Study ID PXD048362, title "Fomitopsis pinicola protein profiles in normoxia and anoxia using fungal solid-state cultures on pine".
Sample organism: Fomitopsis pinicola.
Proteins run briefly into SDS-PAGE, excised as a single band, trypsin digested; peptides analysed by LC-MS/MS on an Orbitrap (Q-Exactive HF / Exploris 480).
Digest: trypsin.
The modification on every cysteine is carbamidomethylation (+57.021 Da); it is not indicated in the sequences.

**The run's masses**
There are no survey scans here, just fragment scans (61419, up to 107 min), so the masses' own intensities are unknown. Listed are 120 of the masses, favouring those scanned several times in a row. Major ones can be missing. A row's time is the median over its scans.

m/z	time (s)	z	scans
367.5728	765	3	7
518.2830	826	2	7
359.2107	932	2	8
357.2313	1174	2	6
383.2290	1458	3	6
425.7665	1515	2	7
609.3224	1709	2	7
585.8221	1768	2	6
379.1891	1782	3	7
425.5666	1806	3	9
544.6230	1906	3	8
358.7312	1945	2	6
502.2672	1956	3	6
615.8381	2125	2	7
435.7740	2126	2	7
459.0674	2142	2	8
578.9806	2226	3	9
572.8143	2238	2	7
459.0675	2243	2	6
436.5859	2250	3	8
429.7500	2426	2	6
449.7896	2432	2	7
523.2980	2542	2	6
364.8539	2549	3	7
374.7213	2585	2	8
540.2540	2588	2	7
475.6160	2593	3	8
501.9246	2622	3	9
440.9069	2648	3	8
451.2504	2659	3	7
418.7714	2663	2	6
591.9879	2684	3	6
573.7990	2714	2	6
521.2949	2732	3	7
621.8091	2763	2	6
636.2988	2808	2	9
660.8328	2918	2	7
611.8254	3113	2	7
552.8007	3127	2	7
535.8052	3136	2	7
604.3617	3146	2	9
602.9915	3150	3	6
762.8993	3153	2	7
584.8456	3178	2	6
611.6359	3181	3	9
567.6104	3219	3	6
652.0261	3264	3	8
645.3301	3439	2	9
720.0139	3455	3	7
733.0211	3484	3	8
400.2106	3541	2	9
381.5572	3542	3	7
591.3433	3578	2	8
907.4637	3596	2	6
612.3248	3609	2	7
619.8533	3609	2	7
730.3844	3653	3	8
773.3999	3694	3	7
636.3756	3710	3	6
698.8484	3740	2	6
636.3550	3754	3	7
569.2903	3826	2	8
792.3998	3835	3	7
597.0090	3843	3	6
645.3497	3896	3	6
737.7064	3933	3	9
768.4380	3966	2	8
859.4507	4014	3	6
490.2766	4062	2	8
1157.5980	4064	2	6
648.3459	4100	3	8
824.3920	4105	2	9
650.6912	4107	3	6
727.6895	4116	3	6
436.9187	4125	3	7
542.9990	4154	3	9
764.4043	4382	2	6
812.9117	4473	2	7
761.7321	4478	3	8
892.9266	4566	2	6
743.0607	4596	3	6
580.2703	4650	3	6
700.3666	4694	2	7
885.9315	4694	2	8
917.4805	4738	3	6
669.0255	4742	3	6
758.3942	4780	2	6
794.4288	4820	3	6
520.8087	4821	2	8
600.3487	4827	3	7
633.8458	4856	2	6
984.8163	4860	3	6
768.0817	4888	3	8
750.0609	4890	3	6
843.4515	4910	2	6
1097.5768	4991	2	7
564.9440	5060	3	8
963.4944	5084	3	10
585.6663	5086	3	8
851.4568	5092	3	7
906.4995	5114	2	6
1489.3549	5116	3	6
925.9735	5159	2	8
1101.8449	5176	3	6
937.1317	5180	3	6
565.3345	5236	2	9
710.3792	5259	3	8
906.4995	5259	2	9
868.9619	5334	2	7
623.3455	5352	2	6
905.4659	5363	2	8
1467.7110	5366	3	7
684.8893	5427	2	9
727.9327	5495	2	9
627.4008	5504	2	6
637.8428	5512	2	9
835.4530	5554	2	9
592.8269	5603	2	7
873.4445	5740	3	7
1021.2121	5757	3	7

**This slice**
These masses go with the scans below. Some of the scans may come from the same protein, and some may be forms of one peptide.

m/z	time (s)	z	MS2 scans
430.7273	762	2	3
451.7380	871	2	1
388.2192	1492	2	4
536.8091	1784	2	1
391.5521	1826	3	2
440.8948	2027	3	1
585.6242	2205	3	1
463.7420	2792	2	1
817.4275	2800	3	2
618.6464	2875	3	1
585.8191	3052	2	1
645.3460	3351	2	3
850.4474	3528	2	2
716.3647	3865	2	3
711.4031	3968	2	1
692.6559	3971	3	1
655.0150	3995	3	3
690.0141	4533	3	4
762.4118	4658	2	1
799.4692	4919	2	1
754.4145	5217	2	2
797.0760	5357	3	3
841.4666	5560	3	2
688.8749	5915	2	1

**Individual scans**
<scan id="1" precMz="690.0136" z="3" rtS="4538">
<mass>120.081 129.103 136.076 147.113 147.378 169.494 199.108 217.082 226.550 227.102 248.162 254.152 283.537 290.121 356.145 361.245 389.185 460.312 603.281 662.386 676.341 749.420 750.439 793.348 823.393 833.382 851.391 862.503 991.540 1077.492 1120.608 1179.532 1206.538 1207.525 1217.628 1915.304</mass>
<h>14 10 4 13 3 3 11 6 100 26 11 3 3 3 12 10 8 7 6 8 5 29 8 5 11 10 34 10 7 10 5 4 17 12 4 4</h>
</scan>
Top candidate: SETREFTPEEISAMVLTK (almost certain)
Source protein: non-chaperonin molecular chaperone ATPase (FOMPIDRAFT_1055237, S8F5Y0, Fomitopsis schrenkii)
Assigned peaks: [(147.11, "y1 +K"), (248.16, "y2 +T"), (361.25, "y3 +L"), (460.31, "y4 +V"), (662.39, "y6 +AM"), (749.42, "y7 +S"), (862.50, "y8 +I"), (991.54, "y9 +E"), (1120.61, "y10 +E"), (1217.63, "y11 +P"), (217.08, "b2 +SE"), (603.28, "b5 +TRE"), (851.39, "b7 +FT"), (1077.49, "b9 +PE"), (1206.54, "b10 +E"), (129.10, "y1-H2O"), (833.38, "b7-H2O"), (823.39, "a7"), (199.11, "int(TP)"), (227.10, "int(PE)"), (356.15, "int(PEE)"), (389.19, "int(SAMV)"), (120.08, "imm(F)")]

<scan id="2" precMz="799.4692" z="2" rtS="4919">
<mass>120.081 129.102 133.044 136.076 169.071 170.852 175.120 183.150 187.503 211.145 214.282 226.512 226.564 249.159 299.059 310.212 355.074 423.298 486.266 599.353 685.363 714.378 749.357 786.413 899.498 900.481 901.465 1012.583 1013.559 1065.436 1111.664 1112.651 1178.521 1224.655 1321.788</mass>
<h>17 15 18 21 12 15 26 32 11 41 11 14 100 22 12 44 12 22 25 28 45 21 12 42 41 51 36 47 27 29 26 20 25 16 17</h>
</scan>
Top candidate: YIPIVLLTPQSTPR (almost certain)
Source protein: histidine kinase (FOMPIDRAFT_50286, S8F535, Fomitopsis schrenkii)
Assigned peaks: [(175.12, "y1 +R"), (685.36, "y6"), (786.41, "y7 +T"), (899.50, "y8 +L"), (1012.58, "y9 +L"), (1321.79, "y12 +PIV"), (249.16, "a2"), (310.21, "int(PIV)"), (423.30, "int(IPIV)"), (136.08, "imm(Y)")]

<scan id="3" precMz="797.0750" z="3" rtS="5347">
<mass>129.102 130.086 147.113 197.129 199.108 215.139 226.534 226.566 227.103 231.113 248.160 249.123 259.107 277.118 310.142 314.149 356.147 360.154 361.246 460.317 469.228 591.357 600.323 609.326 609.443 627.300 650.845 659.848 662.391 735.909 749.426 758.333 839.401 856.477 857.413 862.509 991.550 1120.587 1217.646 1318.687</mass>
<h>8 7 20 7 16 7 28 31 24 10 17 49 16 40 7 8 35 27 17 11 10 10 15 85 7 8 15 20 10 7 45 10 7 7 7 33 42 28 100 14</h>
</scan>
Top candidate: YRSETREFTPEEISAMVLTK picked at isotope +2 (almost certain)
Source protein: non-chaperonin molecular chaperone ATPase (FOMPIDRAFT_1055237, S8F5Y0, Fomitopsis schrenkii)
Assigned peaks: [(147.11, "y1 +K"), (248.16, "y2 +T"), (361.25, "y3 +L"), (460.32, "y4 +V"), (591.36, "y5 +M"), (662.39, "y6 +A"), (749.43, "y7 +S"), (862.51, "y8 +I"), (991.55, "y9 +E"), (1120.59, "y10 +E"), (1217.65, "y11 +P"), (609.33, "y11++"), (1318.69, "y12 +T"), (659.85, "y12++"), (129.10, "y1-H2O"), (130.09, "y1-NH3"), (600.32, "y11-H2O++"), (650.85, "y12-H2O++"), (310.14, "b5-H2O++"), (197.13, "int(LT-H2O)"), (199.11, "int(TP)"), (215.14, "int(LT)"), (227.10, "int(PE)"), (231.11, "int(FT-H2O)"), (249.12, "int(FT)"), (259.11, "int(EF-H2O)"), (277.12, "int(EF)"), (356.15, "int(PEE)"), (469.23, "int(PEEI)"), (627.30, "int(PEEISA)")]

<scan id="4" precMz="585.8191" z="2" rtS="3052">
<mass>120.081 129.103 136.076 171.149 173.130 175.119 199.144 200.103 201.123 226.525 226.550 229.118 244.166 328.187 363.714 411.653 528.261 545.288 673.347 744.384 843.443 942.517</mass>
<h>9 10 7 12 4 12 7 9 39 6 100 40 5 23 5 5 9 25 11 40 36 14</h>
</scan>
Top candidate: DIVVAQPCLR (almost certain)
Source protein: Uncharacterized protein (FOMPIDRAFT_1138867, S8EN94, Fomitopsis schrenkii)
Assigned peaks: [(175.12, "y1 +R"), (545.29, "y4 +PCL"), (673.35, "y5 +Q"), (744.38, "y6 +A"), (843.44, "y7 +V"), (942.52, "y8 +V"), (229.12, "b2 +DI"), (328.19, "b3 +V"), (528.26, "y4-NH3"), (201.12, "a2"), (171.15, "int(VV-CO)"), (199.14, "int(VV)"), (200.10, "int(AQ)")]

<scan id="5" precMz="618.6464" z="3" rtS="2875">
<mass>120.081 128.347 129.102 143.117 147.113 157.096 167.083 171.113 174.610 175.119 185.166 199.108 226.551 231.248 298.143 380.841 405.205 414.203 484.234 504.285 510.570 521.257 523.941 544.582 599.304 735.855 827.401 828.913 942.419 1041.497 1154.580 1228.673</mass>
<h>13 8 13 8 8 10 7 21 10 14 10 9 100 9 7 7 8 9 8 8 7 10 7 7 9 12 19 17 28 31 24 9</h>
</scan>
Top candidate: TPSVDTVIVDGHEVTER (almost certain)
Source protein: histidine kinase (FOMPIDRAFT_50286, S8F535, Fomitopsis schrenkii)
Assigned peaks: [(175.12, "y1 +R"), (405.21, "y3 +TE"), (827.40, "y7"), (414.20, "y7++"), (942.42, "y8 +D"), (1041.50, "y9 +V"), (521.26, "y9++"), (1154.58, "y10 +I"), (199.11, "b2 +TP"), (171.11, "a2"), (599.30, "int(PSVDTV)")]

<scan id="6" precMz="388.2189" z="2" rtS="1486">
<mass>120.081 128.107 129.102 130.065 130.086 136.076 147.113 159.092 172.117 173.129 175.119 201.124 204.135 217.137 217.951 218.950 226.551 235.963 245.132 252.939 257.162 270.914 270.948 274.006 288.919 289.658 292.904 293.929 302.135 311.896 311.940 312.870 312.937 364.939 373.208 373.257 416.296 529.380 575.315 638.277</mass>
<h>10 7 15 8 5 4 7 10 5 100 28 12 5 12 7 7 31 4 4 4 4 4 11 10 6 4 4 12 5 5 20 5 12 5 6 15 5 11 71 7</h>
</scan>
Top candidate: no peptide assigned

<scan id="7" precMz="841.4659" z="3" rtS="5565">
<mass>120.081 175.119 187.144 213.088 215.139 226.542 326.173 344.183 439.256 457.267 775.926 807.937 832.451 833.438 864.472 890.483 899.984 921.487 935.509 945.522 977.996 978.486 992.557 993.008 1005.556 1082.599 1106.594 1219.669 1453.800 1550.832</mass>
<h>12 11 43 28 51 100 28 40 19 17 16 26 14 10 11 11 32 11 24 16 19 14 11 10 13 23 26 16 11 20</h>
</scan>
Top candidate: ITPDLLAALGTSSTVHLQSLSLER (highly likely)
Source protein: Uncharacterized protein (FOMPIDRAFT_1138867, S8EN94, Fomitopsis schrenkii)
Assigned peaks: [(175.12, "y1 +R"), (832.45, "y7"), (945.52, "y8 +L"), (1082.60, "y9 +H"), (807.94, "y15++"), (864.47, "y16++ +L"), (899.98, "y17++ +A"), (935.51, "y18++ +A"), (215.14, "b2 +IT"), (344.18, "y6-NH3++"), (187.14, "a2"), (213.09, "int(PD)"), (326.17, "int(PDL)"), (439.26, "int(PDLL)")]
Probably co-isolated: TLELIDTTSPYALTGAIFAQDRK/3 at m/z 842.11, with b4 457.27, y9 1005.56, y10 1106.59, y14 1550.83

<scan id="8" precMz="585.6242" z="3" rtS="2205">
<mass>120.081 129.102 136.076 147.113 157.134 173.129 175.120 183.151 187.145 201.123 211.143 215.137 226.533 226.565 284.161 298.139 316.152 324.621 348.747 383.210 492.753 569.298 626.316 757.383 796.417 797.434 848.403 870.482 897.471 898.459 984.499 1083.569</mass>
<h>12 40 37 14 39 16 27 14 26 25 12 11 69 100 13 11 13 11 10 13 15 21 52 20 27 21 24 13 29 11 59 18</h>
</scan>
Top candidate: LSDANGNVSTGIGWHAR (almost certain)
Source protein: Uncharacterized protein (FOMPIDRAFT_1138867, S8EN94, Fomitopsis schrenkii)
Assigned peaks: [(175.12, "y1 +R"), (383.21, "y3 +HA"), (569.30, "y4 +W"), (626.32, "y5 +G"), (796.42, "y7 +GI"), (897.47, "y8 +T"), (984.50, "y9 +S"), (492.75, "y9++"), (1083.57, "y10 +V"), (201.12, "b2 +LS"), (316.15, "b3 +D"), (298.14, "b3-H2O"), (173.13, "a2")]

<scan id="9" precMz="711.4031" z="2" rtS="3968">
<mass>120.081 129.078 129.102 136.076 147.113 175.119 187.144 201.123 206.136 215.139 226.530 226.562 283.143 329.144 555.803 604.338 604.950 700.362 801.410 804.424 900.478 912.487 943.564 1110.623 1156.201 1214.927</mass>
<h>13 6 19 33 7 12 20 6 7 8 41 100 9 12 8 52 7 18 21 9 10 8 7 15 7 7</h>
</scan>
Top candidate: TLPPLVTPGEIER (almost certain)
Source protein: Phospho-2-dehydro-3-deoxyheptonate aldolase (FOMPIDRAFT_1036613, S8E8A3, Fomitopsis schrenkii)
Assigned peaks: [(175.12, "y1 +R"), (700.36, "y6"), (801.41, "y7 +T"), (900.48, "y8 +V"), (1110.62, "y10 +PL"), (604.34, "y11++ +P"), (215.14, "b2 +TL"), (187.14, "a2")]

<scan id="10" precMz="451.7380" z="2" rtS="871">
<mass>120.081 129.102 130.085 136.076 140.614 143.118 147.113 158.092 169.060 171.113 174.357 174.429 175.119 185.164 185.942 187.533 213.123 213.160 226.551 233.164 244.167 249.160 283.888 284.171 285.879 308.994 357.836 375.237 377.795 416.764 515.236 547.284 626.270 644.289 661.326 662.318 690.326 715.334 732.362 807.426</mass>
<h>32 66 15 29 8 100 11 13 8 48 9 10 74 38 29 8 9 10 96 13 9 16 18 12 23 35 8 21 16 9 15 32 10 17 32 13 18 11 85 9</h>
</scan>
Top candidate: AVANGDLSR (almost certain)
Source protein: histidine kinase (FOMPIDRAFT_50286, S8F535, Fomitopsis schrenkii)
Assigned peaks: [(175.12, "y1 +R"), (375.24, "y3 +LS"), (547.28, "y5 +GD"), (661.33, "y6 +N"), (732.36, "y7 +A"), (171.11, "b2 +AV"), (158.09, "y1-NH3"), (715.33, "y7-NH3"), (143.12, "a2")]

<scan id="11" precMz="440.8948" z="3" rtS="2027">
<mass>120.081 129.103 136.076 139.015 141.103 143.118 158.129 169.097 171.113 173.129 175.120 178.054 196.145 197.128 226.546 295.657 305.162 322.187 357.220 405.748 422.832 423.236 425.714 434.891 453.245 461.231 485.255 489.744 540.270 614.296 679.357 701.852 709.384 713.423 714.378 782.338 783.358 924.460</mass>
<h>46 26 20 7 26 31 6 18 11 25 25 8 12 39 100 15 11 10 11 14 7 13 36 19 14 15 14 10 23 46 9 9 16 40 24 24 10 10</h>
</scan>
Top candidate: QLTGAHVEYFR (almost certain)
Source protein: Phospho-2-dehydro-3-deoxyheptonate aldolase (FOMPIDRAFT_1036613, S8E8A3, Fomitopsis schrenkii)
Assigned peaks: [(175.12, "y1 +R"), (322.19, "y2 +F"), (485.26, "y3 +Y"), (614.30, "y4 +E"), (425.71, "y6++ +HV"), (461.23, "y7++ +A"), (489.74, "y8++ +G"), (540.27, "y9++ +T"), (305.16, "y2-NH3"), (453.25, "b5-H2O"), (295.66, "b6-H2O++"), (434.89, "parent-H2O+++"), (120.08, "imm(F)"), (136.08, "imm(Y)")]

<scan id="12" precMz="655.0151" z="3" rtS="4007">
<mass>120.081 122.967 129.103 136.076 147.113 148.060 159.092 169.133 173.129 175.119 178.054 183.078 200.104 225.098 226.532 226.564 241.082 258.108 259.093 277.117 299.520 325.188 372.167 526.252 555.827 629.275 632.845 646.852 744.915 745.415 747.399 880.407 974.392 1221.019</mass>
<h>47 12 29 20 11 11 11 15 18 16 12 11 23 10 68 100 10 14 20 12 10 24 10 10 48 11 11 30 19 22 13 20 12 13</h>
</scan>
Top candidate: none found

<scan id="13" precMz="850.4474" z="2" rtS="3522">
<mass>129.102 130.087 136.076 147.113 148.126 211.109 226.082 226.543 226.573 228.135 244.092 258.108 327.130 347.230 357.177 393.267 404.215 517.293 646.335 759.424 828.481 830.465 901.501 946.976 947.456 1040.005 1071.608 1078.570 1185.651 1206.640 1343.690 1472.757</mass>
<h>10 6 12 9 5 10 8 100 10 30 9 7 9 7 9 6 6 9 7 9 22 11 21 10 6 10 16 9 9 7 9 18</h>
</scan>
Top candidate: VQESANGLAALELQEK (almost certain)
Source protein: Uncharacterized protein (FOMPIDRAFT_1138867, S8EN94, Fomitopsis schrenkii)
Assigned peaks: [(147.11, "y1 +K"), (404.22, "y3 +QE"), (517.29, "y4 +L"), (646.34, "y5 +E"), (759.42, "y6 +L"), (830.47, "y7 +A"), (901.50, "y8 +A"), (1071.61, "y10 +GL"), (1185.65, "y11 +N"), (1472.76, "y14 +ESA"), (228.14, "b2 +VQ"), (357.18, "b3 +E"), (129.10, "y1-H2O"), (130.09, "y1-NH3"), (211.11, "b2-NH3"), (258.11, "int(QE)")]
Probably co-isolated: ENTEGEYSGLEHQSYPGVVESLK/3 at m/z 851.40, with b2 244.09, y3 347.23, y8 828.48, y11 1206.64, y12 1343.69

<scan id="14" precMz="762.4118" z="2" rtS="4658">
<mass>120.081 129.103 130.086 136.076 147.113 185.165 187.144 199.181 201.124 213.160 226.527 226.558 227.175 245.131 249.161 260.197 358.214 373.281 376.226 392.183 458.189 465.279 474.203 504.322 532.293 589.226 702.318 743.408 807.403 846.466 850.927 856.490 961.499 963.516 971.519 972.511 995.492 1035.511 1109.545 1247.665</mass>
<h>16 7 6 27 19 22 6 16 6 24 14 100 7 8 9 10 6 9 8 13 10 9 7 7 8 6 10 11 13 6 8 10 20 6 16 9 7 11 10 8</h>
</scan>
Top candidate: LVYLDLSSTPLM(+15.99)R (highly likely)
Source protein: Uncharacterized protein (FOMPIDRAFT_1138867, S8EN94, Fomitopsis schrenkii)
Assigned peaks: [(532.29, "y4"), (807.40, "y7 +SST"), (1035.51, "y9 +DL"), (213.16, "b2 +LV"), (376.23, "b3 +Y"), (743.41, "y7-CH4SO"), (856.49, "y8-CH4SO"), (971.52, "y9-CH4SO"), (1247.67, "y11-CH4SO"), (358.21, "b3-H2O"), (185.17, "a2"), (392.18, "int(YLD)"), (136.08, "imm(Y)")]

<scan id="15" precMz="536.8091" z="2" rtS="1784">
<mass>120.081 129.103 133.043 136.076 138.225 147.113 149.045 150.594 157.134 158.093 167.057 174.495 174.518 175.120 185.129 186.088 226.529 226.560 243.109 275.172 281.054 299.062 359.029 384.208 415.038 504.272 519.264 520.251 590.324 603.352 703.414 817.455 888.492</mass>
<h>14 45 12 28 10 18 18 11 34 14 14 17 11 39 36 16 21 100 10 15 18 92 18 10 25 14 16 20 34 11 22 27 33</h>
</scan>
Top candidate: LAANLTSQVR (almost certain)
Source protein: histidine kinase (FOMPIDRAFT_50286, S8F535, Fomitopsis schrenkii)
Assigned peaks: [(175.12, "y1 +R"), (590.32, "y5"), (703.41, "y6 +L"), (817.46, "y7 +N"), (888.49, "y8 +A"), (185.13, "b2 +LA"), (158.09, "y1-NH3"), (157.13, "a2")]

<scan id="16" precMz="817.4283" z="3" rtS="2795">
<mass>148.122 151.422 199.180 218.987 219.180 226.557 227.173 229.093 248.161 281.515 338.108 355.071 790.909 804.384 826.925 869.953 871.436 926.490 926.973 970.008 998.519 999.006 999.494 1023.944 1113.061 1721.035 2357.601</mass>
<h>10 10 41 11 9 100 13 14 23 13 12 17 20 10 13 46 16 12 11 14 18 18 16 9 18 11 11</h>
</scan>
Top candidate: IINNGSISAYTPRPNTAPYTATK (highly likely)
Source protein: NAD(P)-binding protein (DAEQUDRAFT_729546, A0A165NLQ6, Daedalea quercina)
Assigned peaks: [(248.16, "y2 +TK"), (790.91, "y14++"), (869.95, "y16++ +SA"), (926.49, "y17++ +I"), (970.01, "y18++ +S"), (998.52, "y19++ +G"), (227.17, "b2 +II"), (199.18, "a2")]

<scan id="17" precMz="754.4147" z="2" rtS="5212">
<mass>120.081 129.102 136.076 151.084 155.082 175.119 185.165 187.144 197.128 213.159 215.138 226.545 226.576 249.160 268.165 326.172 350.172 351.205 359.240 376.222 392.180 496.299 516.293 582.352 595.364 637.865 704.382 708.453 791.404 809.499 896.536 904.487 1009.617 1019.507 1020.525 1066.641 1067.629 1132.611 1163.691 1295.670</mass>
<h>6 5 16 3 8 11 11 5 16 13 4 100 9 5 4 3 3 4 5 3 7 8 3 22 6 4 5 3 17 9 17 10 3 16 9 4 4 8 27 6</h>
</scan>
Relative to scan 14, the neutral mass is about 15.99 Da lighter. The peaks in common include scan 14's b2 and b3. Shifted by that mass: that scan's y4 to 516.29, y7 to 791.40, y9 to 1019.51.
Top candidate: LVYLDLSSTPLMR (almost certain)
Source protein: Uncharacterized protein (FOMPIDRAFT_1138867, S8EN94, Fomitopsis schrenkii)
Assigned peaks: [(175.12, "y1 +R"), (516.29, "y4 +PLM"), (704.38, "y6 +ST"), (791.40, "y7 +S"), (904.49, "y8 +L"), (1019.51, "y9 +D"), (1132.61, "y10 +L"), (1295.67, "y11 +Y"), (213.16, "b2 +LV"), (376.22, "b3 +Y"), (185.17, "a2"), (392.18, "int(YLD)"), (136.08, "imm(Y)")]

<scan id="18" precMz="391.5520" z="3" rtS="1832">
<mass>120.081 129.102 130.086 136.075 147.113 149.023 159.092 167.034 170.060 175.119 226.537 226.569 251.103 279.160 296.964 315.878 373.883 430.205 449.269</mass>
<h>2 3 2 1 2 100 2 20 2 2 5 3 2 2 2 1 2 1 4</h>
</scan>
Top candidate: WKELLGPSSR (less likely)
Source protein: Uncharacterized protein (DAEQUDRAFT_747064, A0A165M9K7, Daedalea quercina), if the peptide is right
Assigned peaks: [(175.12, "y1 +R"), (279.16, "b4++"), (159.09, "imm(W)")]

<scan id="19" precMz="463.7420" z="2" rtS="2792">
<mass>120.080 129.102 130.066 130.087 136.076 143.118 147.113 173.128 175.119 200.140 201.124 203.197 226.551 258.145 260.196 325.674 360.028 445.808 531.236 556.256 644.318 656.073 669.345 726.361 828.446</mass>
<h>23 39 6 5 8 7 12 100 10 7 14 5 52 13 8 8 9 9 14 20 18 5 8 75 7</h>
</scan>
Top candidate: SLGLSYMR (almost certain)
Source protein: Uncharacterized protein (FOMPIDRAFT_1138867, S8EN94, Fomitopsis schrenkii)
Assigned peaks: [(175.12, "y1 +R"), (556.26, "y4 +SYM"), (669.35, "y5 +L"), (726.36, "y6 +G"), (201.12, "b2 +SL"), (258.15, "b3 +G"), (173.13, "a2"), (136.08, "imm(Y)")]

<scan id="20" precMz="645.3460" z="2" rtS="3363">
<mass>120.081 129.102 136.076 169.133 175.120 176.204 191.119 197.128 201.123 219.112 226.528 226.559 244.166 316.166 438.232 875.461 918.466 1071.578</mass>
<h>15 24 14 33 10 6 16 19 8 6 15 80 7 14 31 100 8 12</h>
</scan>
Top candidate: AFPVPSSLASSAR (highly likely)
Source protein: Phospho-2-dehydro-3-deoxyheptonate aldolase (FOMPIDRAFT_1036613, S8E8A3, Fomitopsis schrenkii)
Assigned peaks: [(175.12, "y1 +R"), (875.46, "y9"), (438.23, "y9++"), (1071.58, "y11 +PV"), (219.11, "b2 +AF"), (316.17, "b3 +P"), (191.12, "a2"), (169.13, "int(PV-CO)"), (197.13, "int(PV)"), (201.12, "int(SL)"), (120.08, "imm(F)")]

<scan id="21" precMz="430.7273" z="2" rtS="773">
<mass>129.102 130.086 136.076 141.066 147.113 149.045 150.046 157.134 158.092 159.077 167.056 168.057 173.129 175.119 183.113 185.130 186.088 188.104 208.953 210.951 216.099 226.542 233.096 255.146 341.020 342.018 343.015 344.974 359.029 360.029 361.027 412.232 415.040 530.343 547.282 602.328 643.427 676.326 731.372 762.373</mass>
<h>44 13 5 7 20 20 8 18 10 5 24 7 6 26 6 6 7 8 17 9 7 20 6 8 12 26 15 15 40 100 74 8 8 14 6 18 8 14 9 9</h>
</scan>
Top candidate: KADEQAAK (about even) / AIEAATER (less likely)
Source protein: Zn(2)-C6 fungal-type domain-containing protein (FOMPIDRAFT_1048075, S8FL17, Fomitopsis schrenkii), if the peptide is right
Assigned peaks (first sequence): [(147.11, "y1 +K"), (129.10, "y1-H2O"), (130.09, "y1-NH3"), (183.11, "b2-NH3")]

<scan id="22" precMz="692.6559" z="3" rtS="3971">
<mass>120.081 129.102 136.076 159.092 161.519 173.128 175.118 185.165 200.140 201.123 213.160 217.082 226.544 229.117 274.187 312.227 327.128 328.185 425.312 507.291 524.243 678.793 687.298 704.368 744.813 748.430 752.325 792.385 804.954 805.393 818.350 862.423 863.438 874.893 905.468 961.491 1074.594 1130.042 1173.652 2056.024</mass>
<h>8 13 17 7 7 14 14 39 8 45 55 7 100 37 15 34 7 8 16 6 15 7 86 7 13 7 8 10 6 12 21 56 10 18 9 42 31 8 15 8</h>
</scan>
Top candidate: DLVIFDPNDAEEEERER (highly likely)
Source protein: Uncharacterized protein (FOMPIDRAFT_1138867, S8EN94, Fomitopsis schrenkii)
Assigned peaks: [(175.12, "y1 +R"), (524.24, "y8++"), (687.30, "y11++ +PND"), (744.81, "y12++ +D"), (818.35, "y13++ +F"), (874.89, "y14++ +I"), (229.12, "b2 +DL"), (328.19, "b3 +V"), (678.79, "y11-NH3++"), (201.12, "a2"), (327.13, "int(DPN)"), (120.08, "imm(F)")]
Probably co-isolated: VIVIVGTVTDDVR/2 at m/z 693.40, with b2 213.16, y2 274.19, b3 312.23, b4 425.31, y8 862.42, y9 961.49, y11 1173.65

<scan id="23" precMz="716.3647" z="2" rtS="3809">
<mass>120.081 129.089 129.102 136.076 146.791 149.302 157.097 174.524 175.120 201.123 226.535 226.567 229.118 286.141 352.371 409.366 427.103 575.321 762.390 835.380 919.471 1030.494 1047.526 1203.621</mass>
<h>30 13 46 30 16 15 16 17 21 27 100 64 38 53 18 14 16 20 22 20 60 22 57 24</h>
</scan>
Top candidate: VEGVQGTWADLTR (almost certain)
Source protein: histidine kinase (FOMPIDRAFT_50286, S8F535, Fomitopsis schrenkii)
Assigned peaks: [(175.12, "y1 +R"), (575.32, "y5"), (919.47, "y8 +GTW"), (1047.53, "y9 +Q"), (1203.62, "y11 +GV"), (229.12, "b2 +VE"), (286.14, "b3 +G"), (1030.49, "y9-NH3"), (201.12, "a2"), (129.10, "int(GV-CO)"), (157.10, "int(GV)")]

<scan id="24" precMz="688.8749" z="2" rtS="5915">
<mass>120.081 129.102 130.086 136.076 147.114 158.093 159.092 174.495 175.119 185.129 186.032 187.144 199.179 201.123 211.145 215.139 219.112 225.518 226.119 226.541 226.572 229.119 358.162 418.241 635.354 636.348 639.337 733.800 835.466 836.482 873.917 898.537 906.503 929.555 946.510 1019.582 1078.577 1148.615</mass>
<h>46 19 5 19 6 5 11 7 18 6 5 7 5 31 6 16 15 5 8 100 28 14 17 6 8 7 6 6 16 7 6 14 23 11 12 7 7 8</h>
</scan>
Top candidate: DIELATVAEFLR (almost certain)
Source protein: Uncharacterized protein (FOMPIDRAFT_1138867, S8EN94, Fomitopsis schrenkii)
Assigned peaks: [(175.12, "y1 +R"), (635.35, "y5"), (835.47, "y7 +TV"), (418.24, "y7++"), (906.50, "y8 +A"), (1019.58, "y9 +L"), (1148.62, "y10 +E"), (229.12, "b2 +DI"), (358.16, "b3 +E"), (158.09, "y1-NH3"), (201.12, "a2"), (120.08, "imm(F)")]

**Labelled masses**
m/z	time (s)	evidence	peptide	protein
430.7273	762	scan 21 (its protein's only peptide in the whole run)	KADEQAAK (only a guess)	Zn(2)-C6 fungal-type domain-containing protein (S8FL17), if the peptide is right (rests on one peptide)
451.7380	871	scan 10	AVANGDLSR	histidine kinase (S8F535)
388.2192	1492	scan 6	not assigned	-
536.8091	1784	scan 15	LAANLTSQVR	histidine kinase (S8F535)
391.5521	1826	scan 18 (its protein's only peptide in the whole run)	WKELLGPSSR (only a guess)	Uncharacterized protein (A0A165M9K7), if the peptide is right (rests on one peptide)
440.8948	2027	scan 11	QLTGAHVEYFR	Phospho-2-dehydro-3-deoxyheptonate aldolase (S8E8A3)
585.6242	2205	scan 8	LSDANGNVSTGIGWHAR	Uncharacterized protein (S8EN94)
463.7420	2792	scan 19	SLGLSYMR	Uncharacterized protein (S8EN94)
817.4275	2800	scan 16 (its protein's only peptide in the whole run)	IINNGSISAYTPRPNTAPYTATK	NAD(P)-binding protein (A0A165NLQ6) (rests on one peptide)
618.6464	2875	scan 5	TPSVDTVIVDGHEVTER	histidine kinase (S8F535)
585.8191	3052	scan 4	DIVVAQPCLR	Uncharacterized protein (S8EN94)
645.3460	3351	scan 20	AFPVPSSLASSAR	Phospho-2-dehydro-3-deoxyheptonate aldolase (S8E8A3)
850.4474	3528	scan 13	VQESANGLAALELQEK	Uncharacterized protein (S8EN94)
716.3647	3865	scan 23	VEGVQGTWADLTR	histidine kinase (S8F535)
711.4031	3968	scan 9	TLPPLVTPGEIER	Phospho-2-dehydro-3-deoxyheptonate aldolase (S8E8A3)
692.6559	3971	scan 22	DLVIFDPNDAEEEERER	Uncharacterized protein (S8EN94)
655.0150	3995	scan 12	not assigned	-
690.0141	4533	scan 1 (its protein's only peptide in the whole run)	SETREFTPEEISAMVLTK	non-chaperonin molecular chaperone ATPase (S8F5Y0) (rests on one peptide)
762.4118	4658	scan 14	LVYLDLSSTPLM(+15.99)R	Uncharacterized protein (S8EN94)
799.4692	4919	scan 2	YIPIVLLTPQSTPR	histidine kinase (S8F535)
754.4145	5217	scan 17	LVYLDLSSTPLMR	Uncharacterized protein (S8EN94)
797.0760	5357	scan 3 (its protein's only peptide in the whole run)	YRSETREFTPEEISAMVLTK picked at isotope +2	non-chaperonin molecular chaperone ATPase (S8F5Y0) (rests on one peptide)
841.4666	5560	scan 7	ITPDLLAALGTSSTVHLQSLSLER	Uncharacterized protein (S8EN94)
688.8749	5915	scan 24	DIELATVAEFLR	Uncharacterized protein (S8EN94)

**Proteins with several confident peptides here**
- Scans 1 and 3: 2 peptides of non-chaperonin molecular chaperone ATPase (FOMPIDRAFT_1055237, S8F5Y0, Fomitopsis schrenkii). These scans cover residues 61-80 of its 87 residues.
- Scans 2, 5, 10, 15 and 23: 5 peptides of histidine kinase (FOMPIDRAFT_50286, S8F535, Fomitopsis schrenkii). These scans cover residues 99-108, 266-278, 300-308, 912-928 and 937-950 of its 1161 residues.
- Scans 4, 7, 8, 13, 14, 17, 19, 22 and 24: 8 peptides of Uncharacterized protein (FOMPIDRAFT_1138867, S8EN94, Fomitopsis schrenkii). These scans cover residues 128-143, 300-316, 421-444, 501-513, 518-547 and 681-697 of its 724 residues.
- Scans 9, 11 and 20: 3 peptides of Phospho-2-dehydro-3-deoxyheptonate aldolase (FOMPIDRAFT_1036613, S8E8A3, Fomitopsis schrenkii). These scans cover residues 37-49, 259-271 and 310-320 of its 516 residues.